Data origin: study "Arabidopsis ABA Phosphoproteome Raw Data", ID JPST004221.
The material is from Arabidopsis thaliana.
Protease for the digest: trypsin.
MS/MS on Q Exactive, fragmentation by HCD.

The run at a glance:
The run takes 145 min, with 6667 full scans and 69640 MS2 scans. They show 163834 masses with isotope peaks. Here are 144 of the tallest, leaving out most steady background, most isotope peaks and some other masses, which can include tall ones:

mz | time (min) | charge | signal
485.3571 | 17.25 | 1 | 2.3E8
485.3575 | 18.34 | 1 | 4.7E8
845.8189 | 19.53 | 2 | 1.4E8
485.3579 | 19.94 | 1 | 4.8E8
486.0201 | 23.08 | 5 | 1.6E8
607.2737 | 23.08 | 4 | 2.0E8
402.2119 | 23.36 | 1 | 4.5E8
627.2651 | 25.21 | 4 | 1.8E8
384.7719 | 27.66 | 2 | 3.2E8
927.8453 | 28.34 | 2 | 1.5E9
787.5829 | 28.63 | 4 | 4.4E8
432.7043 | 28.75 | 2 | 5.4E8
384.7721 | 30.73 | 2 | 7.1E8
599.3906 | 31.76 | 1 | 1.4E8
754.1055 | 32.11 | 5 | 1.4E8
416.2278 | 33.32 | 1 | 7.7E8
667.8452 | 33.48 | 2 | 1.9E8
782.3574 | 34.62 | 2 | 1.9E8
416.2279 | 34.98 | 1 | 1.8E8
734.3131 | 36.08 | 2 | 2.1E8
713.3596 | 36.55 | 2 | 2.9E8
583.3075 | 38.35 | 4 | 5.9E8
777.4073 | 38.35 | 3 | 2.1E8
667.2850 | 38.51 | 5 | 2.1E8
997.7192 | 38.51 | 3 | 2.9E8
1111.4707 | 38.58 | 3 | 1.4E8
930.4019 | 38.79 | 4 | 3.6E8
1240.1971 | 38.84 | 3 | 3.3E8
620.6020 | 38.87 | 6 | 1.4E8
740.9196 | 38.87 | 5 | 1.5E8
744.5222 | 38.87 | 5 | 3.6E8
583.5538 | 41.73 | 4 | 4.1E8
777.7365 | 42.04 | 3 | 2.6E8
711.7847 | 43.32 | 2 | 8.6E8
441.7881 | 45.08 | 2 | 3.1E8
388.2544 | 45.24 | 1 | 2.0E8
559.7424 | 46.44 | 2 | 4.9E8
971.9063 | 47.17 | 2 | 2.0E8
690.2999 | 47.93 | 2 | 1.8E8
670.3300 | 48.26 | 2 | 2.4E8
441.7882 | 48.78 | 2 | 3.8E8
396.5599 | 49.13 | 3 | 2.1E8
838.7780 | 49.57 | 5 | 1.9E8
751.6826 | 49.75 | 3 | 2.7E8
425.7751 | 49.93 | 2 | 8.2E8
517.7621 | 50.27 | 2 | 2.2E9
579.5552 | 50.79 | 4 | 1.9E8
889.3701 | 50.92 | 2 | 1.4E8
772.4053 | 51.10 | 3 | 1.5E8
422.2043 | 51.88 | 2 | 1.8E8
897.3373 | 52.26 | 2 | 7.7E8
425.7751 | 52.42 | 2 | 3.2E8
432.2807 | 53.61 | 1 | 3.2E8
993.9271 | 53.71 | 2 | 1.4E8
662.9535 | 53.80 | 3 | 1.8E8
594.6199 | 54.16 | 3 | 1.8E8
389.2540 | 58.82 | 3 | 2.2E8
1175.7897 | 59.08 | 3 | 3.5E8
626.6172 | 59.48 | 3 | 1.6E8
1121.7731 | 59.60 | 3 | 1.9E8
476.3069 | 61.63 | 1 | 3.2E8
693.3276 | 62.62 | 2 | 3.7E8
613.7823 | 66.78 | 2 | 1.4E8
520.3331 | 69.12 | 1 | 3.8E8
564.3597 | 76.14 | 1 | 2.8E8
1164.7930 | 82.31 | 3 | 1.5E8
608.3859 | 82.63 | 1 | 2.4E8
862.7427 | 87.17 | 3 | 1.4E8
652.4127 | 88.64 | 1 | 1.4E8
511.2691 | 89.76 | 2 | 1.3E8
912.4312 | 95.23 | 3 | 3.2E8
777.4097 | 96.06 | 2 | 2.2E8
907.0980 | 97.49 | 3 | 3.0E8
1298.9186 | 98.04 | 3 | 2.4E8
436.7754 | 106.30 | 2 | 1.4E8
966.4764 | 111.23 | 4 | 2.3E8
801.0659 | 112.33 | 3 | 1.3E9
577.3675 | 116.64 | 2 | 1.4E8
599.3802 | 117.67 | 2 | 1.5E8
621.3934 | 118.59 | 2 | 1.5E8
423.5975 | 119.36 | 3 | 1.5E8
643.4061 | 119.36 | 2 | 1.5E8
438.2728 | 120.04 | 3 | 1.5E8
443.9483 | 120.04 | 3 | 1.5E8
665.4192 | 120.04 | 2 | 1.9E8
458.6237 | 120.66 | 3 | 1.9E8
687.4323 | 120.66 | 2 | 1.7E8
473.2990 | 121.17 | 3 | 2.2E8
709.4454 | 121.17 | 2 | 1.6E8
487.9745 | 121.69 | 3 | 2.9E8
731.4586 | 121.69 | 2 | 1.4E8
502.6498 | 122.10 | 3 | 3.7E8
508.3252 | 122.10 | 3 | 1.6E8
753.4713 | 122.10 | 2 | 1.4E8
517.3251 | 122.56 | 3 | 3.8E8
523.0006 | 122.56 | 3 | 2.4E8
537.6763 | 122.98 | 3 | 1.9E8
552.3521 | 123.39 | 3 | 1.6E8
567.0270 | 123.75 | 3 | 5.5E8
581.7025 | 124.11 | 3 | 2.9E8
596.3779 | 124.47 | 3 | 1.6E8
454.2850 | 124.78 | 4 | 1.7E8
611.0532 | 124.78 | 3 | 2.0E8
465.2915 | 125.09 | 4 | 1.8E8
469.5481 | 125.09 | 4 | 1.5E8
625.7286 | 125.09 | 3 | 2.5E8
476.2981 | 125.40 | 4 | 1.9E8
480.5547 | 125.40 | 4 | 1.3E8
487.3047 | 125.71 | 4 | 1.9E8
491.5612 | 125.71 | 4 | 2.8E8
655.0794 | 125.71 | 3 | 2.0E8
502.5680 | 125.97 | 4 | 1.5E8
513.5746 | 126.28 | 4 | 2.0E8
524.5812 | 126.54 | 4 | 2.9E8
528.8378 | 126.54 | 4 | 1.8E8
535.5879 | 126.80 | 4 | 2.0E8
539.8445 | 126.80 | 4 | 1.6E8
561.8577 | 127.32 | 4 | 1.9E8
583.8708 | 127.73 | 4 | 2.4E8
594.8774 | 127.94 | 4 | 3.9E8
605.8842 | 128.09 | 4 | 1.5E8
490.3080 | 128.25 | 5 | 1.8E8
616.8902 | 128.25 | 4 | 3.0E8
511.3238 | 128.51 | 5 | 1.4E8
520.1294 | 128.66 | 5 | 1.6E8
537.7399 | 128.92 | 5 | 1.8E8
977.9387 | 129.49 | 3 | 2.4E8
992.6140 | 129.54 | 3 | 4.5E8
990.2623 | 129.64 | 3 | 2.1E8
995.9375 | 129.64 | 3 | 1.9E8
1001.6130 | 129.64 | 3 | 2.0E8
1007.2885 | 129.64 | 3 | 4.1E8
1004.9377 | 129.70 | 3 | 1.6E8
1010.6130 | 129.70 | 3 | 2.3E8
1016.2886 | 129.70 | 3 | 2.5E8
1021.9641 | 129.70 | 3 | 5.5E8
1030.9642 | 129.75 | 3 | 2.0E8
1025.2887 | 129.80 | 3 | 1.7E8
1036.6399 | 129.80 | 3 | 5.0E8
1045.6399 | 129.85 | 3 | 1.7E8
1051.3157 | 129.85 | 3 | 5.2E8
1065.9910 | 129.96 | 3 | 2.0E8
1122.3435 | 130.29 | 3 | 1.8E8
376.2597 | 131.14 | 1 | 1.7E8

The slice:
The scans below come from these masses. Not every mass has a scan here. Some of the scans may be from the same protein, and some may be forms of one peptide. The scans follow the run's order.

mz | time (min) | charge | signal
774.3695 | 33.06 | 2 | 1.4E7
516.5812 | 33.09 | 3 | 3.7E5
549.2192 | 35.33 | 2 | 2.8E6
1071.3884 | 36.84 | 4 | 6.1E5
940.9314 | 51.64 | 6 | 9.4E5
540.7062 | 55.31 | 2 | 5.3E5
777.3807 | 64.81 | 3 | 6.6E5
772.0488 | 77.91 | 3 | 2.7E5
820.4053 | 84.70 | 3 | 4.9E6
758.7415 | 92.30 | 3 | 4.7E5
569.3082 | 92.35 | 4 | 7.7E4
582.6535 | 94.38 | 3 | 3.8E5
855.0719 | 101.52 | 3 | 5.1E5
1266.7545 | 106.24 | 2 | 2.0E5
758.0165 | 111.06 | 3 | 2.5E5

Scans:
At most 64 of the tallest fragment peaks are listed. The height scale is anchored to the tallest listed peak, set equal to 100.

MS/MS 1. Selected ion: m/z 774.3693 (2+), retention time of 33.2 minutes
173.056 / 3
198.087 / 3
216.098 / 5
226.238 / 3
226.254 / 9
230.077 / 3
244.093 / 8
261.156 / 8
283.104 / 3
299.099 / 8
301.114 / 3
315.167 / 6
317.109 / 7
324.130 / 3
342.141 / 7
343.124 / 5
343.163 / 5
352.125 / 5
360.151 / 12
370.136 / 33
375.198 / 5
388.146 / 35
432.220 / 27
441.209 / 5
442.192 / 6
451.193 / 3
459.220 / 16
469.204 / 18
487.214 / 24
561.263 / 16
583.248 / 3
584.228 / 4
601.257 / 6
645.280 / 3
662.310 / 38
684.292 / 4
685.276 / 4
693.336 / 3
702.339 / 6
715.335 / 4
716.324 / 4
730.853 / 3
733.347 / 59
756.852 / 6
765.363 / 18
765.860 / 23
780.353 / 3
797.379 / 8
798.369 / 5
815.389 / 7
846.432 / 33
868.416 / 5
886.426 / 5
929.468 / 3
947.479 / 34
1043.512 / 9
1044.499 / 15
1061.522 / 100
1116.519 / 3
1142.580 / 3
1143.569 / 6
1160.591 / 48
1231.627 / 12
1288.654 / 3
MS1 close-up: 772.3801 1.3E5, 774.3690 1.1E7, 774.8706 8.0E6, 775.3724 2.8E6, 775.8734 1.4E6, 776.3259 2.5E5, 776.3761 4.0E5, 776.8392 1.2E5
Possible identities:
1) SGN(+0.98)GAVNTLATEGNNK (confident, 98%)
Protein: Fasciclin-like arabinogalactan protein 2 (FLA2, Q9SU13)
Peak identities:
y2 +NK 261.16
y3 +N 375.20
y4 +G 432.22
y5 +E 561.26
y6 +T 662.31
y7 +A 733.35
y8 +L 846.43
y9 +T 947.48
y10 +N 1061.52
y11 +V 1160.59
y12 +A 1231.63
y13 +G 1288.65
y14++ +N(+0.98) 702.34
y15++ +G 730.85
b4 317.11
b5 +A 388.15
b6 +V 487.21
b7 +N 601.26
b9 +TL 815.39
b10 +A 886.43
b12 +TE 1116.52
y6-NH3 645.28
y7-H2O 715.34
y7-NH3 716.32
y9-H2O 929.47
y10-H2O 1043.51
y10-NH3 1044.50
y11-H2O 1142.58
y11-NH3 1143.57
y14-H2O++ 693.34
b4-H2O 299.10
b5-H2O 370.14
b6-H2O 469.20
b7-H2O 583.25
b7-NH3 584.23
b8-H2O 684.29
b8-NH3 685.28
b9-H2O 797.38
b9-NH3 798.37
b10-H2O 868.42
a5 360.15
a6 459.22
precursor-H2O++ 765.36
precursor-NH3++ 765.86
internal GN(+0.98) 173.06
internal NT-H2O 198.09
internal NT 216.10
internal GN(+0.98)G 230.08
internal N(+0.98)GA 244.09
internal EGN-H2O 283.10
internal EGN 301.11
internal VNT 315.17
internal N(+0.98)GAV 343.16

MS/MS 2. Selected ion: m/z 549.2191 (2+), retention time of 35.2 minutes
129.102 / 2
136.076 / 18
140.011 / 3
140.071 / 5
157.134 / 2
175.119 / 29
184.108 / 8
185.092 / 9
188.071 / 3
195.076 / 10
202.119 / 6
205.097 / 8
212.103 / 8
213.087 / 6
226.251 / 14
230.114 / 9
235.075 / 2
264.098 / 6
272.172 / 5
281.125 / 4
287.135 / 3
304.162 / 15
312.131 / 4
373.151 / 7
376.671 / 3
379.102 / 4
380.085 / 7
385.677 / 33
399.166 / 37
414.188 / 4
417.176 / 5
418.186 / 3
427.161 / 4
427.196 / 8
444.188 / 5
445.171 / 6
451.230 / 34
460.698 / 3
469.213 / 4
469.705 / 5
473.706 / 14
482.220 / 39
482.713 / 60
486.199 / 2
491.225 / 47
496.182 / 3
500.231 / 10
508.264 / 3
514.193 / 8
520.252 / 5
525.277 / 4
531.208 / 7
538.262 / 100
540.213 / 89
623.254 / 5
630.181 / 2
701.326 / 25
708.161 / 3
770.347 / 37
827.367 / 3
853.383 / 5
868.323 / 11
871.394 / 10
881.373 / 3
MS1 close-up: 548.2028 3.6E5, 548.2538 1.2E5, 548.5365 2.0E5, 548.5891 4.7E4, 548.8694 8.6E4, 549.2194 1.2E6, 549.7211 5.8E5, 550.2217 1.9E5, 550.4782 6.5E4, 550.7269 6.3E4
Possible identities:
1) QTS(+79.97)YSFER (confident, 99%)
Protein: DEAD-box ATP-dependent RNA helicase 24 (RH24, O22907)
Peak identities:
y1 +R 175.12
y2 +E 304.16
y3 +F 451.23
y4 +S 538.26
y5 +Y 701.33
y6 +S(+79.97) 868.32
b2 +QT 230.11
y2-NH3 287.14
y4-H2O 520.25
y6-H3PO4 770.35
y6-H3PO4++ 385.68
y7-H3PO4 871.39
b2-H2O 212.10
b2-NH3 213.09
b3-H2O 379.10
b3-NH3 380.09
b5-NH3 630.18
a2 202.12
precursor-H3PO4++ 500.23
precursor-H2O++ 540.21
immonium Y 136.08

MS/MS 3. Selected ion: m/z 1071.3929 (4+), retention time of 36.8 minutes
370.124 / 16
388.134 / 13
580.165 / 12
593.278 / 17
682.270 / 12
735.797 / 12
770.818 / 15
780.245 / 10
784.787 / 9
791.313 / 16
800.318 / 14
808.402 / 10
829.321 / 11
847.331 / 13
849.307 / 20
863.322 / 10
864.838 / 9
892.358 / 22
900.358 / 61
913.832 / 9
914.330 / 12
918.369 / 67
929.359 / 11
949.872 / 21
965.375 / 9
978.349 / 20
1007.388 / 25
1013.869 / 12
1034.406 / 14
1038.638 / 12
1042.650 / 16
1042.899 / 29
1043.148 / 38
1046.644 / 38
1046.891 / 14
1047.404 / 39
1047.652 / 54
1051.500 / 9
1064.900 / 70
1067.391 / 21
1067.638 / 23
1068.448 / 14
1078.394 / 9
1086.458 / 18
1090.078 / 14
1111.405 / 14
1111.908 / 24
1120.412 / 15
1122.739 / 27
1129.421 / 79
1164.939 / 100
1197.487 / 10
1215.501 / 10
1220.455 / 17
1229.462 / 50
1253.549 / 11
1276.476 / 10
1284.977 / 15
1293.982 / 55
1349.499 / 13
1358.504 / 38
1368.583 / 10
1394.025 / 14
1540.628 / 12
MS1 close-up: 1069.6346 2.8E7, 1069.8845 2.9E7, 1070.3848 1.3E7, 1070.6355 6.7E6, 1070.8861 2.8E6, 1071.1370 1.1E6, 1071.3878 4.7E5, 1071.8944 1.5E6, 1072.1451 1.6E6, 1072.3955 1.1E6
Possible identities: no reliable match

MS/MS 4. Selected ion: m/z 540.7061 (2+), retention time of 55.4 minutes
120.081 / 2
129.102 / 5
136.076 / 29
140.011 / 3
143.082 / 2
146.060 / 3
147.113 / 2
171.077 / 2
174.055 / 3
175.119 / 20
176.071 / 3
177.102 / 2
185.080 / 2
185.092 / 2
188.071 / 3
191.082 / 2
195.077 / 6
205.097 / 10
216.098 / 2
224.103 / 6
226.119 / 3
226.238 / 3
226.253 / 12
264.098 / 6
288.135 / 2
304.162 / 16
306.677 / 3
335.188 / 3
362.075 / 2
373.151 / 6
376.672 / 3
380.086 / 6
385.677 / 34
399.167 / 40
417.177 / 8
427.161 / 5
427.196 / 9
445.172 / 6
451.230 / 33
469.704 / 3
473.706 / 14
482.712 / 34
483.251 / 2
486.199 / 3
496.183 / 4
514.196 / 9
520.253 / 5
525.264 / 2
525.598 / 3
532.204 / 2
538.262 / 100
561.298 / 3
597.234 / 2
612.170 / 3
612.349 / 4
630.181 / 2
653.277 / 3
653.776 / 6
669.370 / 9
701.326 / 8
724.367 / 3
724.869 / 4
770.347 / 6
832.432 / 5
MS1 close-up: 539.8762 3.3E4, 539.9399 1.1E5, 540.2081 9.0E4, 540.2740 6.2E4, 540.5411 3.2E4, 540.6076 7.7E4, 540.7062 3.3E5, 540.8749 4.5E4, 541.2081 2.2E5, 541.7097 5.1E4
Compared with scan 2, the neutral mass is about 17.03 Da lighter. The peaks in common include scan 2's y1, y2, y3, y4 and y5.
Possible identities:
1) (-17.03)-QTS(+79.97)YSFER (leaning, 80%)
2) (-17.03)-QT(+79.97)SYSFER (doubtful, 20%)
Protein: DEAD-box ATP-dependent RNA helicase 24 (RH24, O22907)
Peak identities for the first candidate:
y1 +R 175.12
y2 +E 304.16
y3 +F 451.23
y4 +S 538.26
y5 +Y 701.33
b3 +(-17.03)-QTS(+79.97) 380.09
b5 +YS 630.18
y4-H2O 520.25
y6-H3PO4 770.35
y6-H3PO4++ 385.68
b2-H2O 195.08
b3-H2O 362.08
b4-H3PO4 445.17
b5-H3PO4 532.20
b5-H2O 612.17
a2 185.09
immonium F 120.08
immonium Y 136.08

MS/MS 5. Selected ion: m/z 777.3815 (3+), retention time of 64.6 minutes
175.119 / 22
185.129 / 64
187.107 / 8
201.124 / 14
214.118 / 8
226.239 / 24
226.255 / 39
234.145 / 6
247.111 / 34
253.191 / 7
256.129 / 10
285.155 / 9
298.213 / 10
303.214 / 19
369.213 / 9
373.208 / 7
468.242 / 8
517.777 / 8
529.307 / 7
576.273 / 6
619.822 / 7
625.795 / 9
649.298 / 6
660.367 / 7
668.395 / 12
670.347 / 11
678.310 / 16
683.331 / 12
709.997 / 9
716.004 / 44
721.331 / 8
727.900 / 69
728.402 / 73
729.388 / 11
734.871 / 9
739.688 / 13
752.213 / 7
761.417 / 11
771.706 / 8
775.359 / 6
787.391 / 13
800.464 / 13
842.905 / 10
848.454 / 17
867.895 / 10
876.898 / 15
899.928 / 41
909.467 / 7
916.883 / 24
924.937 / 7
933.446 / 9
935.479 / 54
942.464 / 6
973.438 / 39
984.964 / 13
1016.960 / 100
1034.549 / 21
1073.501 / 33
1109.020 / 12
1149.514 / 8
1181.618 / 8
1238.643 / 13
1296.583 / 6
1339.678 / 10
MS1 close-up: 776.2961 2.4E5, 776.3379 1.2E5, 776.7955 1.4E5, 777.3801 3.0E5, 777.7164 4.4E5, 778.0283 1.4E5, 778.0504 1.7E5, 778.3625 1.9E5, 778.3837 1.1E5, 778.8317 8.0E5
Possible identities:
1) IAISM(+15.99)NESETGFVSSTEVEKR (confident, 99%)
Protein: UDP-glycosyltransferase 88A1 (UGT88A1, Q9LK73)
Peak identities:
y1 +R 175.12
y2 +K 303.21
y5 +EVE 660.37
y6 +T 761.42
y7 +S 848.45
y8 +S 935.48
y8++ 468.24
y9 +V 1034.55
y9++ 517.78
y10 +F 1181.62
y11 +G 1238.64
y11++ 619.82
y12 +T 1339.68
y12++ 670.35
y13++ +E 734.87
y15++ +ES 842.91
y16++ +N 899.93
y17++ +M(+15.99) 973.44
y18++ +S 1016.96
y18+++ 678.31
y19++ +I 1073.50
y19+++ 716.00
y20++ +A 1109.02
y20+++ 739.69
b2 +IA 185.13
b3 +I 298.21
b7 775.36
b11 1149.51
b12 +F 1296.58
y18-CH4SO++ 984.96
precursor-NH3+++ 771.71
internal VS 187.11
internal IS 201.12

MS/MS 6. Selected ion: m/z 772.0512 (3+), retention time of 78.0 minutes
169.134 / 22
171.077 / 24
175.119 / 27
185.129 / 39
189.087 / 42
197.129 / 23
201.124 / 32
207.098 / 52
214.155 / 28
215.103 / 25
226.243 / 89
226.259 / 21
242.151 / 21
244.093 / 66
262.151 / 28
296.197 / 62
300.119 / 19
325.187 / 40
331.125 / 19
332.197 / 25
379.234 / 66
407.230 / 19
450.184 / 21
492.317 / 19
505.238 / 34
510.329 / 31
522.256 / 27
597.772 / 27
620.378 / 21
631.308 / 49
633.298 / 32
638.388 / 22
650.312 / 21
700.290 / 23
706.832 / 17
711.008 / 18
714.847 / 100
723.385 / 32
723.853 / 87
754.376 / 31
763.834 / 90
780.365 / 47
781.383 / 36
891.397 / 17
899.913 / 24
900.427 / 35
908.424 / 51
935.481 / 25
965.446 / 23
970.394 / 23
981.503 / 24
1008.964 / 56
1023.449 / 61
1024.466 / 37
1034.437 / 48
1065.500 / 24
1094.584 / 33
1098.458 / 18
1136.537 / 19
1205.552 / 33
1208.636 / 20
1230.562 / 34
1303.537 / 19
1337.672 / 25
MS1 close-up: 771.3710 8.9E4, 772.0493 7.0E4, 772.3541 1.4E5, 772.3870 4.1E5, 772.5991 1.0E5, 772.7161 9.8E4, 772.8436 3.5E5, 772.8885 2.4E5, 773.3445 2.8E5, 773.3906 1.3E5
Relative to scan 5, the neutral mass is about 15.99 Da lighter. The peaks in common include that scan's b2, y1 and y8. Moved by the same mass, divided by the ion's charge: scan 5's y17++ to 965.45, y18++ to 1008.96, y19++ to 1065.50.
Possible identities:
1) IAISMNESETGFVSSTEVEKR (fairly confident, 90%)
Protein: UDP-glycosyltransferase 88A1 (UGT88A1, Q9LK73)
Peak identities:
y1 +R 175.12
y8 935.48
y17++ 965.45
y18++ +S 1008.96
y19++ +I 1065.50
b2 +IA 185.13

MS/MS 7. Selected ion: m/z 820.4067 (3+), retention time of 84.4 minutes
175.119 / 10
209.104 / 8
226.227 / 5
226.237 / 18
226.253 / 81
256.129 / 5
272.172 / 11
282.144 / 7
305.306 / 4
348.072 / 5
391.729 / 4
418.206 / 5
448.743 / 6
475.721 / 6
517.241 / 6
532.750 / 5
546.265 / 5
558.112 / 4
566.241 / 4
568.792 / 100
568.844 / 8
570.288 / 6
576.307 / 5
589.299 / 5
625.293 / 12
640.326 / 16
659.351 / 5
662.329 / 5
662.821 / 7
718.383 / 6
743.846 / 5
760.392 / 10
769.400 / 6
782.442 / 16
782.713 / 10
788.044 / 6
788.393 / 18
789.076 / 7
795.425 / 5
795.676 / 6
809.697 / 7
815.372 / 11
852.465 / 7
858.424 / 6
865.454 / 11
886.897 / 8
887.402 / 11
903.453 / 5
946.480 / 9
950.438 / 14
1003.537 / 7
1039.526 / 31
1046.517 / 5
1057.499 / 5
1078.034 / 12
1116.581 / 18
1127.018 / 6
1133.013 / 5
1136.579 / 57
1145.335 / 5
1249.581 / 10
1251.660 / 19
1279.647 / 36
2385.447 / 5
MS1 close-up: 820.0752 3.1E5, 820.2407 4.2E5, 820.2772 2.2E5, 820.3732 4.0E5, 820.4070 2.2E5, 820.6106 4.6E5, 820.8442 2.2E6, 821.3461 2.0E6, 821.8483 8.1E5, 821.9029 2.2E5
Possible identities: no peptide assigned

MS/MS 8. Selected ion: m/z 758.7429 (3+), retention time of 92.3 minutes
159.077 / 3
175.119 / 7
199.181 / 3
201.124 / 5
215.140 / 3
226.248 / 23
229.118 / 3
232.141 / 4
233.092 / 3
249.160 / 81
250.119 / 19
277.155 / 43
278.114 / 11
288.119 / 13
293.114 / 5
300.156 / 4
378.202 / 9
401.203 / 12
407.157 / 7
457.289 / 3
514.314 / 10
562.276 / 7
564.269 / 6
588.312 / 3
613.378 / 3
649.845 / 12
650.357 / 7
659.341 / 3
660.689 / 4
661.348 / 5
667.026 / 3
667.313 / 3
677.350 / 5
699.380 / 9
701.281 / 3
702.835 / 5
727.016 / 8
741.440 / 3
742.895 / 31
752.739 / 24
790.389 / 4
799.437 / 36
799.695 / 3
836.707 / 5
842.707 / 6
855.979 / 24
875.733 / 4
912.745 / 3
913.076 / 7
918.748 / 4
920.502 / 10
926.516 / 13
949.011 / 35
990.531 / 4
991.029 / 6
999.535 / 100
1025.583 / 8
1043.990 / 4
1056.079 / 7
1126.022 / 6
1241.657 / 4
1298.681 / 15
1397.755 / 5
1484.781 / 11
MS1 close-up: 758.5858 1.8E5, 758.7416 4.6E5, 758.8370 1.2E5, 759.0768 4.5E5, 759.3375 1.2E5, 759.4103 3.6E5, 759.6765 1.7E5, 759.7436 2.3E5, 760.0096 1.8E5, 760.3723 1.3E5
Possible identities:
1) YLTGEIISVGSEVGQQVGPGKR (confident, 99%)
Protein: 10 kDa chaperonin 2, chloroplastic (CPN10-2, O80504)
Peak identities:
y1 +R 175.12
y4 +PGK 457.29
y5 +G 514.31
y6 +V 613.38
y7 +Q 741.44
y9 +GQ 926.52
y10 +V 1025.58
y12 +SE 1241.66
y13 +G 1298.68
y13++ 649.85
y14 +V 1397.76
y14++ 699.38
y15 +S 1484.78
y15++ 742.90
y16++ +I 799.44
y17++ +I 855.98
y18++ +E 920.50
y19++ +G 949.01
y20++ +T 999.54
y21++ +L 1056.08
b2 +YL 277.16
b3 +T 378.20
b5 +GE 564.27
b6 +I 677.35
y20-H2O++ 990.53
y20-NH3++ 991.03
b6-H2O 659.34
a2 249.16
precursor-H2O+++ 752.74
internal TG 159.08
internal IS 201.12
internal LT 215.14
internal EV 229.12
internal TGE 288.12
internal GEI 300.16
internal LTGE 401.20

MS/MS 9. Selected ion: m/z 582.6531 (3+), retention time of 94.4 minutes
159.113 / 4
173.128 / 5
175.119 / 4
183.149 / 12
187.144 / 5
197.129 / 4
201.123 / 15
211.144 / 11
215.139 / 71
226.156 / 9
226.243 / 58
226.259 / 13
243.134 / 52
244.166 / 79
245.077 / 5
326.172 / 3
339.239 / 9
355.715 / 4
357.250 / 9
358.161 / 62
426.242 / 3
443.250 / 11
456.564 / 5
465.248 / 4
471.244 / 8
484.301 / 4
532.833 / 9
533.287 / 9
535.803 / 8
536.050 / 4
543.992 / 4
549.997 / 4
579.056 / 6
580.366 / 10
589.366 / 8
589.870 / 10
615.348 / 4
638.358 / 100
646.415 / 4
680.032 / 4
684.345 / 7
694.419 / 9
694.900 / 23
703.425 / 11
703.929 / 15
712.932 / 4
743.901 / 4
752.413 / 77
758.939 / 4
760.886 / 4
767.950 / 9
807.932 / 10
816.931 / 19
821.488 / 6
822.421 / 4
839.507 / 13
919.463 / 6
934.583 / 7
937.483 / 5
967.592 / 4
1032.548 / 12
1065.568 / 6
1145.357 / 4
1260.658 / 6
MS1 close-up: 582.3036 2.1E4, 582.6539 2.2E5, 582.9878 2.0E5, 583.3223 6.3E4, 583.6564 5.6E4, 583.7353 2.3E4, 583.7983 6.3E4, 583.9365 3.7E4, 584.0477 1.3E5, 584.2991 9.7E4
Possible identities:
1) LEDLPIKSS(+79.97)GGVLLPK (leaning, 80%)
2) LEDLPIKS(+79.97)SGGVLLPK (doubtful, 20%)
Protein: 10 kDa chaperonin 2, chloroplastic (CPN10-2, O80504)
Peak identities for the first candidate:
y2 +PK 244.17
y3 +L 357.25
y9 937.48
y10 +K 1065.57
y10++ 533.29
y12++ +PI 638.36
y13++ +L 694.90
y14++ +D 752.41
y15++ +E 816.93
b2 +LE 243.13
b3 +D 358.16
b4 +L 471.24
y2-H2O 226.16
y3-H2O 339.24
y9-H3PO4 839.51
y9-H2O 919.46
y10-H3PO4 967.59
y10-H3PO4++ 484.30
y12-H3PO4++ 589.37
y14-H3PO4++ 703.43
y14-NH3++ 743.90
y15-H3PO4++ 767.95
y15-H2O++ 807.93
a2 215.14
a4 443.25
precursor-H3PO4+++ 550.00
internal LP-CO 183.15
internal LP 211.14
internal ED 245.08
internal DLP 326.17
y12-H3PO4++ M+1 589.87
y14-H3PO4++ M+1 703.93

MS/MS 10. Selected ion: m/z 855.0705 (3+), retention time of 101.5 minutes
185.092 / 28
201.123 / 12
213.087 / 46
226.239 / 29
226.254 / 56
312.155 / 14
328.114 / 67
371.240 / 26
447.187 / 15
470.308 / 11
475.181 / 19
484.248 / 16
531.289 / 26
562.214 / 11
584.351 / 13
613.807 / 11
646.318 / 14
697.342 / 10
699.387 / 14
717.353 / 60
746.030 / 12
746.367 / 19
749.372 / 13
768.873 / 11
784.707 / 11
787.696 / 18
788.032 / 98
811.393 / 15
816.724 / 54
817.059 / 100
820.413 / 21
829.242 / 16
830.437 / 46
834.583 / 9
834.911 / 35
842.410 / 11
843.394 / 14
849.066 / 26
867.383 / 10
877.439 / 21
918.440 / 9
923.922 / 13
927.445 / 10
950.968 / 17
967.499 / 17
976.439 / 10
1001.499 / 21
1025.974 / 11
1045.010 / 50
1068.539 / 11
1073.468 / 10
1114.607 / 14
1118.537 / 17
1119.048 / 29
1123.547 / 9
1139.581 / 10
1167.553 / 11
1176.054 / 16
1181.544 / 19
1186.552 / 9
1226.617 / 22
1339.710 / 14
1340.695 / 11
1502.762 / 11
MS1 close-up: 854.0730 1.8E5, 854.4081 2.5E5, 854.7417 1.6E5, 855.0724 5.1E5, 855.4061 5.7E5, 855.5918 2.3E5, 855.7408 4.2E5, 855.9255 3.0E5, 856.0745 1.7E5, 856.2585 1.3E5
Possible identities:
1) DPDFSTFNHYLSATHLADEINR (confident, 99%)
Protein: Fasciclin-like arabinogalactan protein 2 (FLA2, Q9SU13)
Peak identities:
y4 531.29
y5 +D 646.32
y6 +A 717.35
y7 +L 830.44
y8 +H 967.50
y8++ 484.25
y9 +T 1068.54
y10 +A 1139.58
y11 +S 1226.62
y11++ 613.81
y12 +L 1339.71
y13 +Y 1502.76
y14++ +H 820.41
y15++ +N 877.44
y16++ +F 950.97
y17++ +T 1001.50
y18++ +S 1045.01
y19++ +F 1118.54
y19+++ 746.03
y20++ +D 1176.05
y21+++ +P 816.72
b2 +DP 213.09
b3 +D 328.11
b4 +F 475.18
b5 +S 562.21
b15++ 867.38
b16++ +L 923.92
y20-NH3++ 1167.55
a2 185.09
a4 447.19
precursor-H2O+++ 849.07
internal LS 201.12
y19+++ M+1 746.37
y21+++ M+1 817.06
y19++ M+1 1119.05

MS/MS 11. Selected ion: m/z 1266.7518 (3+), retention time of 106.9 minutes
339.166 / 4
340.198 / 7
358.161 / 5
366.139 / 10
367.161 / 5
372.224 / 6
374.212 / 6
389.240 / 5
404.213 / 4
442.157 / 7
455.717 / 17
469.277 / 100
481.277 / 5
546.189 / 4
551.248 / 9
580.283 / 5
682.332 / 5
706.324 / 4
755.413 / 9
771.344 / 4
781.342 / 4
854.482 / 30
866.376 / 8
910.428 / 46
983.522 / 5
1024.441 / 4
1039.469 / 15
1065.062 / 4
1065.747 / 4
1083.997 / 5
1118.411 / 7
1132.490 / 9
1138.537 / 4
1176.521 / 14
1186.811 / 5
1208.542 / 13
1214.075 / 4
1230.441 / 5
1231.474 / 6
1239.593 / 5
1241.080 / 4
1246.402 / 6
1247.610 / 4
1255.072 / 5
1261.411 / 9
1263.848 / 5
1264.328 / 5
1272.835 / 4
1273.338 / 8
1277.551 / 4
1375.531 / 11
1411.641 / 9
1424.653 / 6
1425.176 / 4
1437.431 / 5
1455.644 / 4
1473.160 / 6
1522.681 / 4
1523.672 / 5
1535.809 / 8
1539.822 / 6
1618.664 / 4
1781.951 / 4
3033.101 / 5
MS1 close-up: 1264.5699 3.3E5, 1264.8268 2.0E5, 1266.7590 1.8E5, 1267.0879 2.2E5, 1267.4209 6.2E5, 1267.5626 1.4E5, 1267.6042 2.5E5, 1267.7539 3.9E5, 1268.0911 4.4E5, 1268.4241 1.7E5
Possible identities: unidentified

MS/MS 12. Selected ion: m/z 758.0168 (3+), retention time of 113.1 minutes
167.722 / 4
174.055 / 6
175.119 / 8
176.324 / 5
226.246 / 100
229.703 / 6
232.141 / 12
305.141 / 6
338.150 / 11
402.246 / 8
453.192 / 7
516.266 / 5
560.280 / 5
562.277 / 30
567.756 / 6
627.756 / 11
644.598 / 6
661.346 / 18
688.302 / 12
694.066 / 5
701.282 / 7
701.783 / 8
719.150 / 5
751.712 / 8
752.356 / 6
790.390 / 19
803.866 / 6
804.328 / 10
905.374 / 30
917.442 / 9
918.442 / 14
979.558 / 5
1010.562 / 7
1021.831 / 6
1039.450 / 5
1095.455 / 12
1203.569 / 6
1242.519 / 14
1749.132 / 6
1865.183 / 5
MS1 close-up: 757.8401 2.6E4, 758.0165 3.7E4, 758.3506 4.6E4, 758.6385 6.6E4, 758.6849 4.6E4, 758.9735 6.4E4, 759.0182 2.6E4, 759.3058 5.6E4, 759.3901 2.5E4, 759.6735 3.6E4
Possible identities: unassigned

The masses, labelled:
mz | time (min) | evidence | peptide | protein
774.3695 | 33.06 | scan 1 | SGN(+0.98)GAVNTLATEGNNK | FLA2
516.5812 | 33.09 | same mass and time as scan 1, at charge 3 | SGN(+0.98)GAVNTLATEGNNK | FLA2
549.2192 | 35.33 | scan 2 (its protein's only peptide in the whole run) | QTS(+79.97)YSFER | RH24 (rests on one peptide)
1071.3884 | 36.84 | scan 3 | unknown | -
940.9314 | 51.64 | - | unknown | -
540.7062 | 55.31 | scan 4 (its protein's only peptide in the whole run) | (-17.03)-QTS(+79.97)YSFER (site uncertain) | RH24 (rests on one peptide)
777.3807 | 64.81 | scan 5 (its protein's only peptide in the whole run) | IAISM(+15.99)NESETGFVSSTEVEKR | UGT88A1 (rests on one peptide)
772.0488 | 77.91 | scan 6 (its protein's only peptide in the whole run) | IAISMNESETGFVSSTEVEKR | UGT88A1 (rests on one peptide)
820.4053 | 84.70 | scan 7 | unknown | -
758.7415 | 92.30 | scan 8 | YLTGEIISVGSEVGQQVGPGKR | CPN10-2
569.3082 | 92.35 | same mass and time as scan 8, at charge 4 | YLTGEIISVGSEVGQQVGPGKR | CPN10-2
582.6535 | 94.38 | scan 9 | LEDLPIKSS(+79.97)GGVLLPK (site uncertain) | CPN10-2
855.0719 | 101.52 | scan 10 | DPDFSTFNHYLSATHLADEINR | FLA2
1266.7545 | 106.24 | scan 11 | unknown | -
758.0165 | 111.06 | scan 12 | unknown | -

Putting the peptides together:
- Scans 1 and 10: 2 peptides of Fasciclin-like arabinogalactan protein 2 (FLA2, Q9SU13). These scans cover residues 36-57 and 269-284 of its 403 residues.
- Scans 8 and 9: 2 peptides of 10 kDa chaperonin 2, chloroplastic (CPN10-2, O80504). These scans cover residues 63-78 and 86-107 of its 139 residues.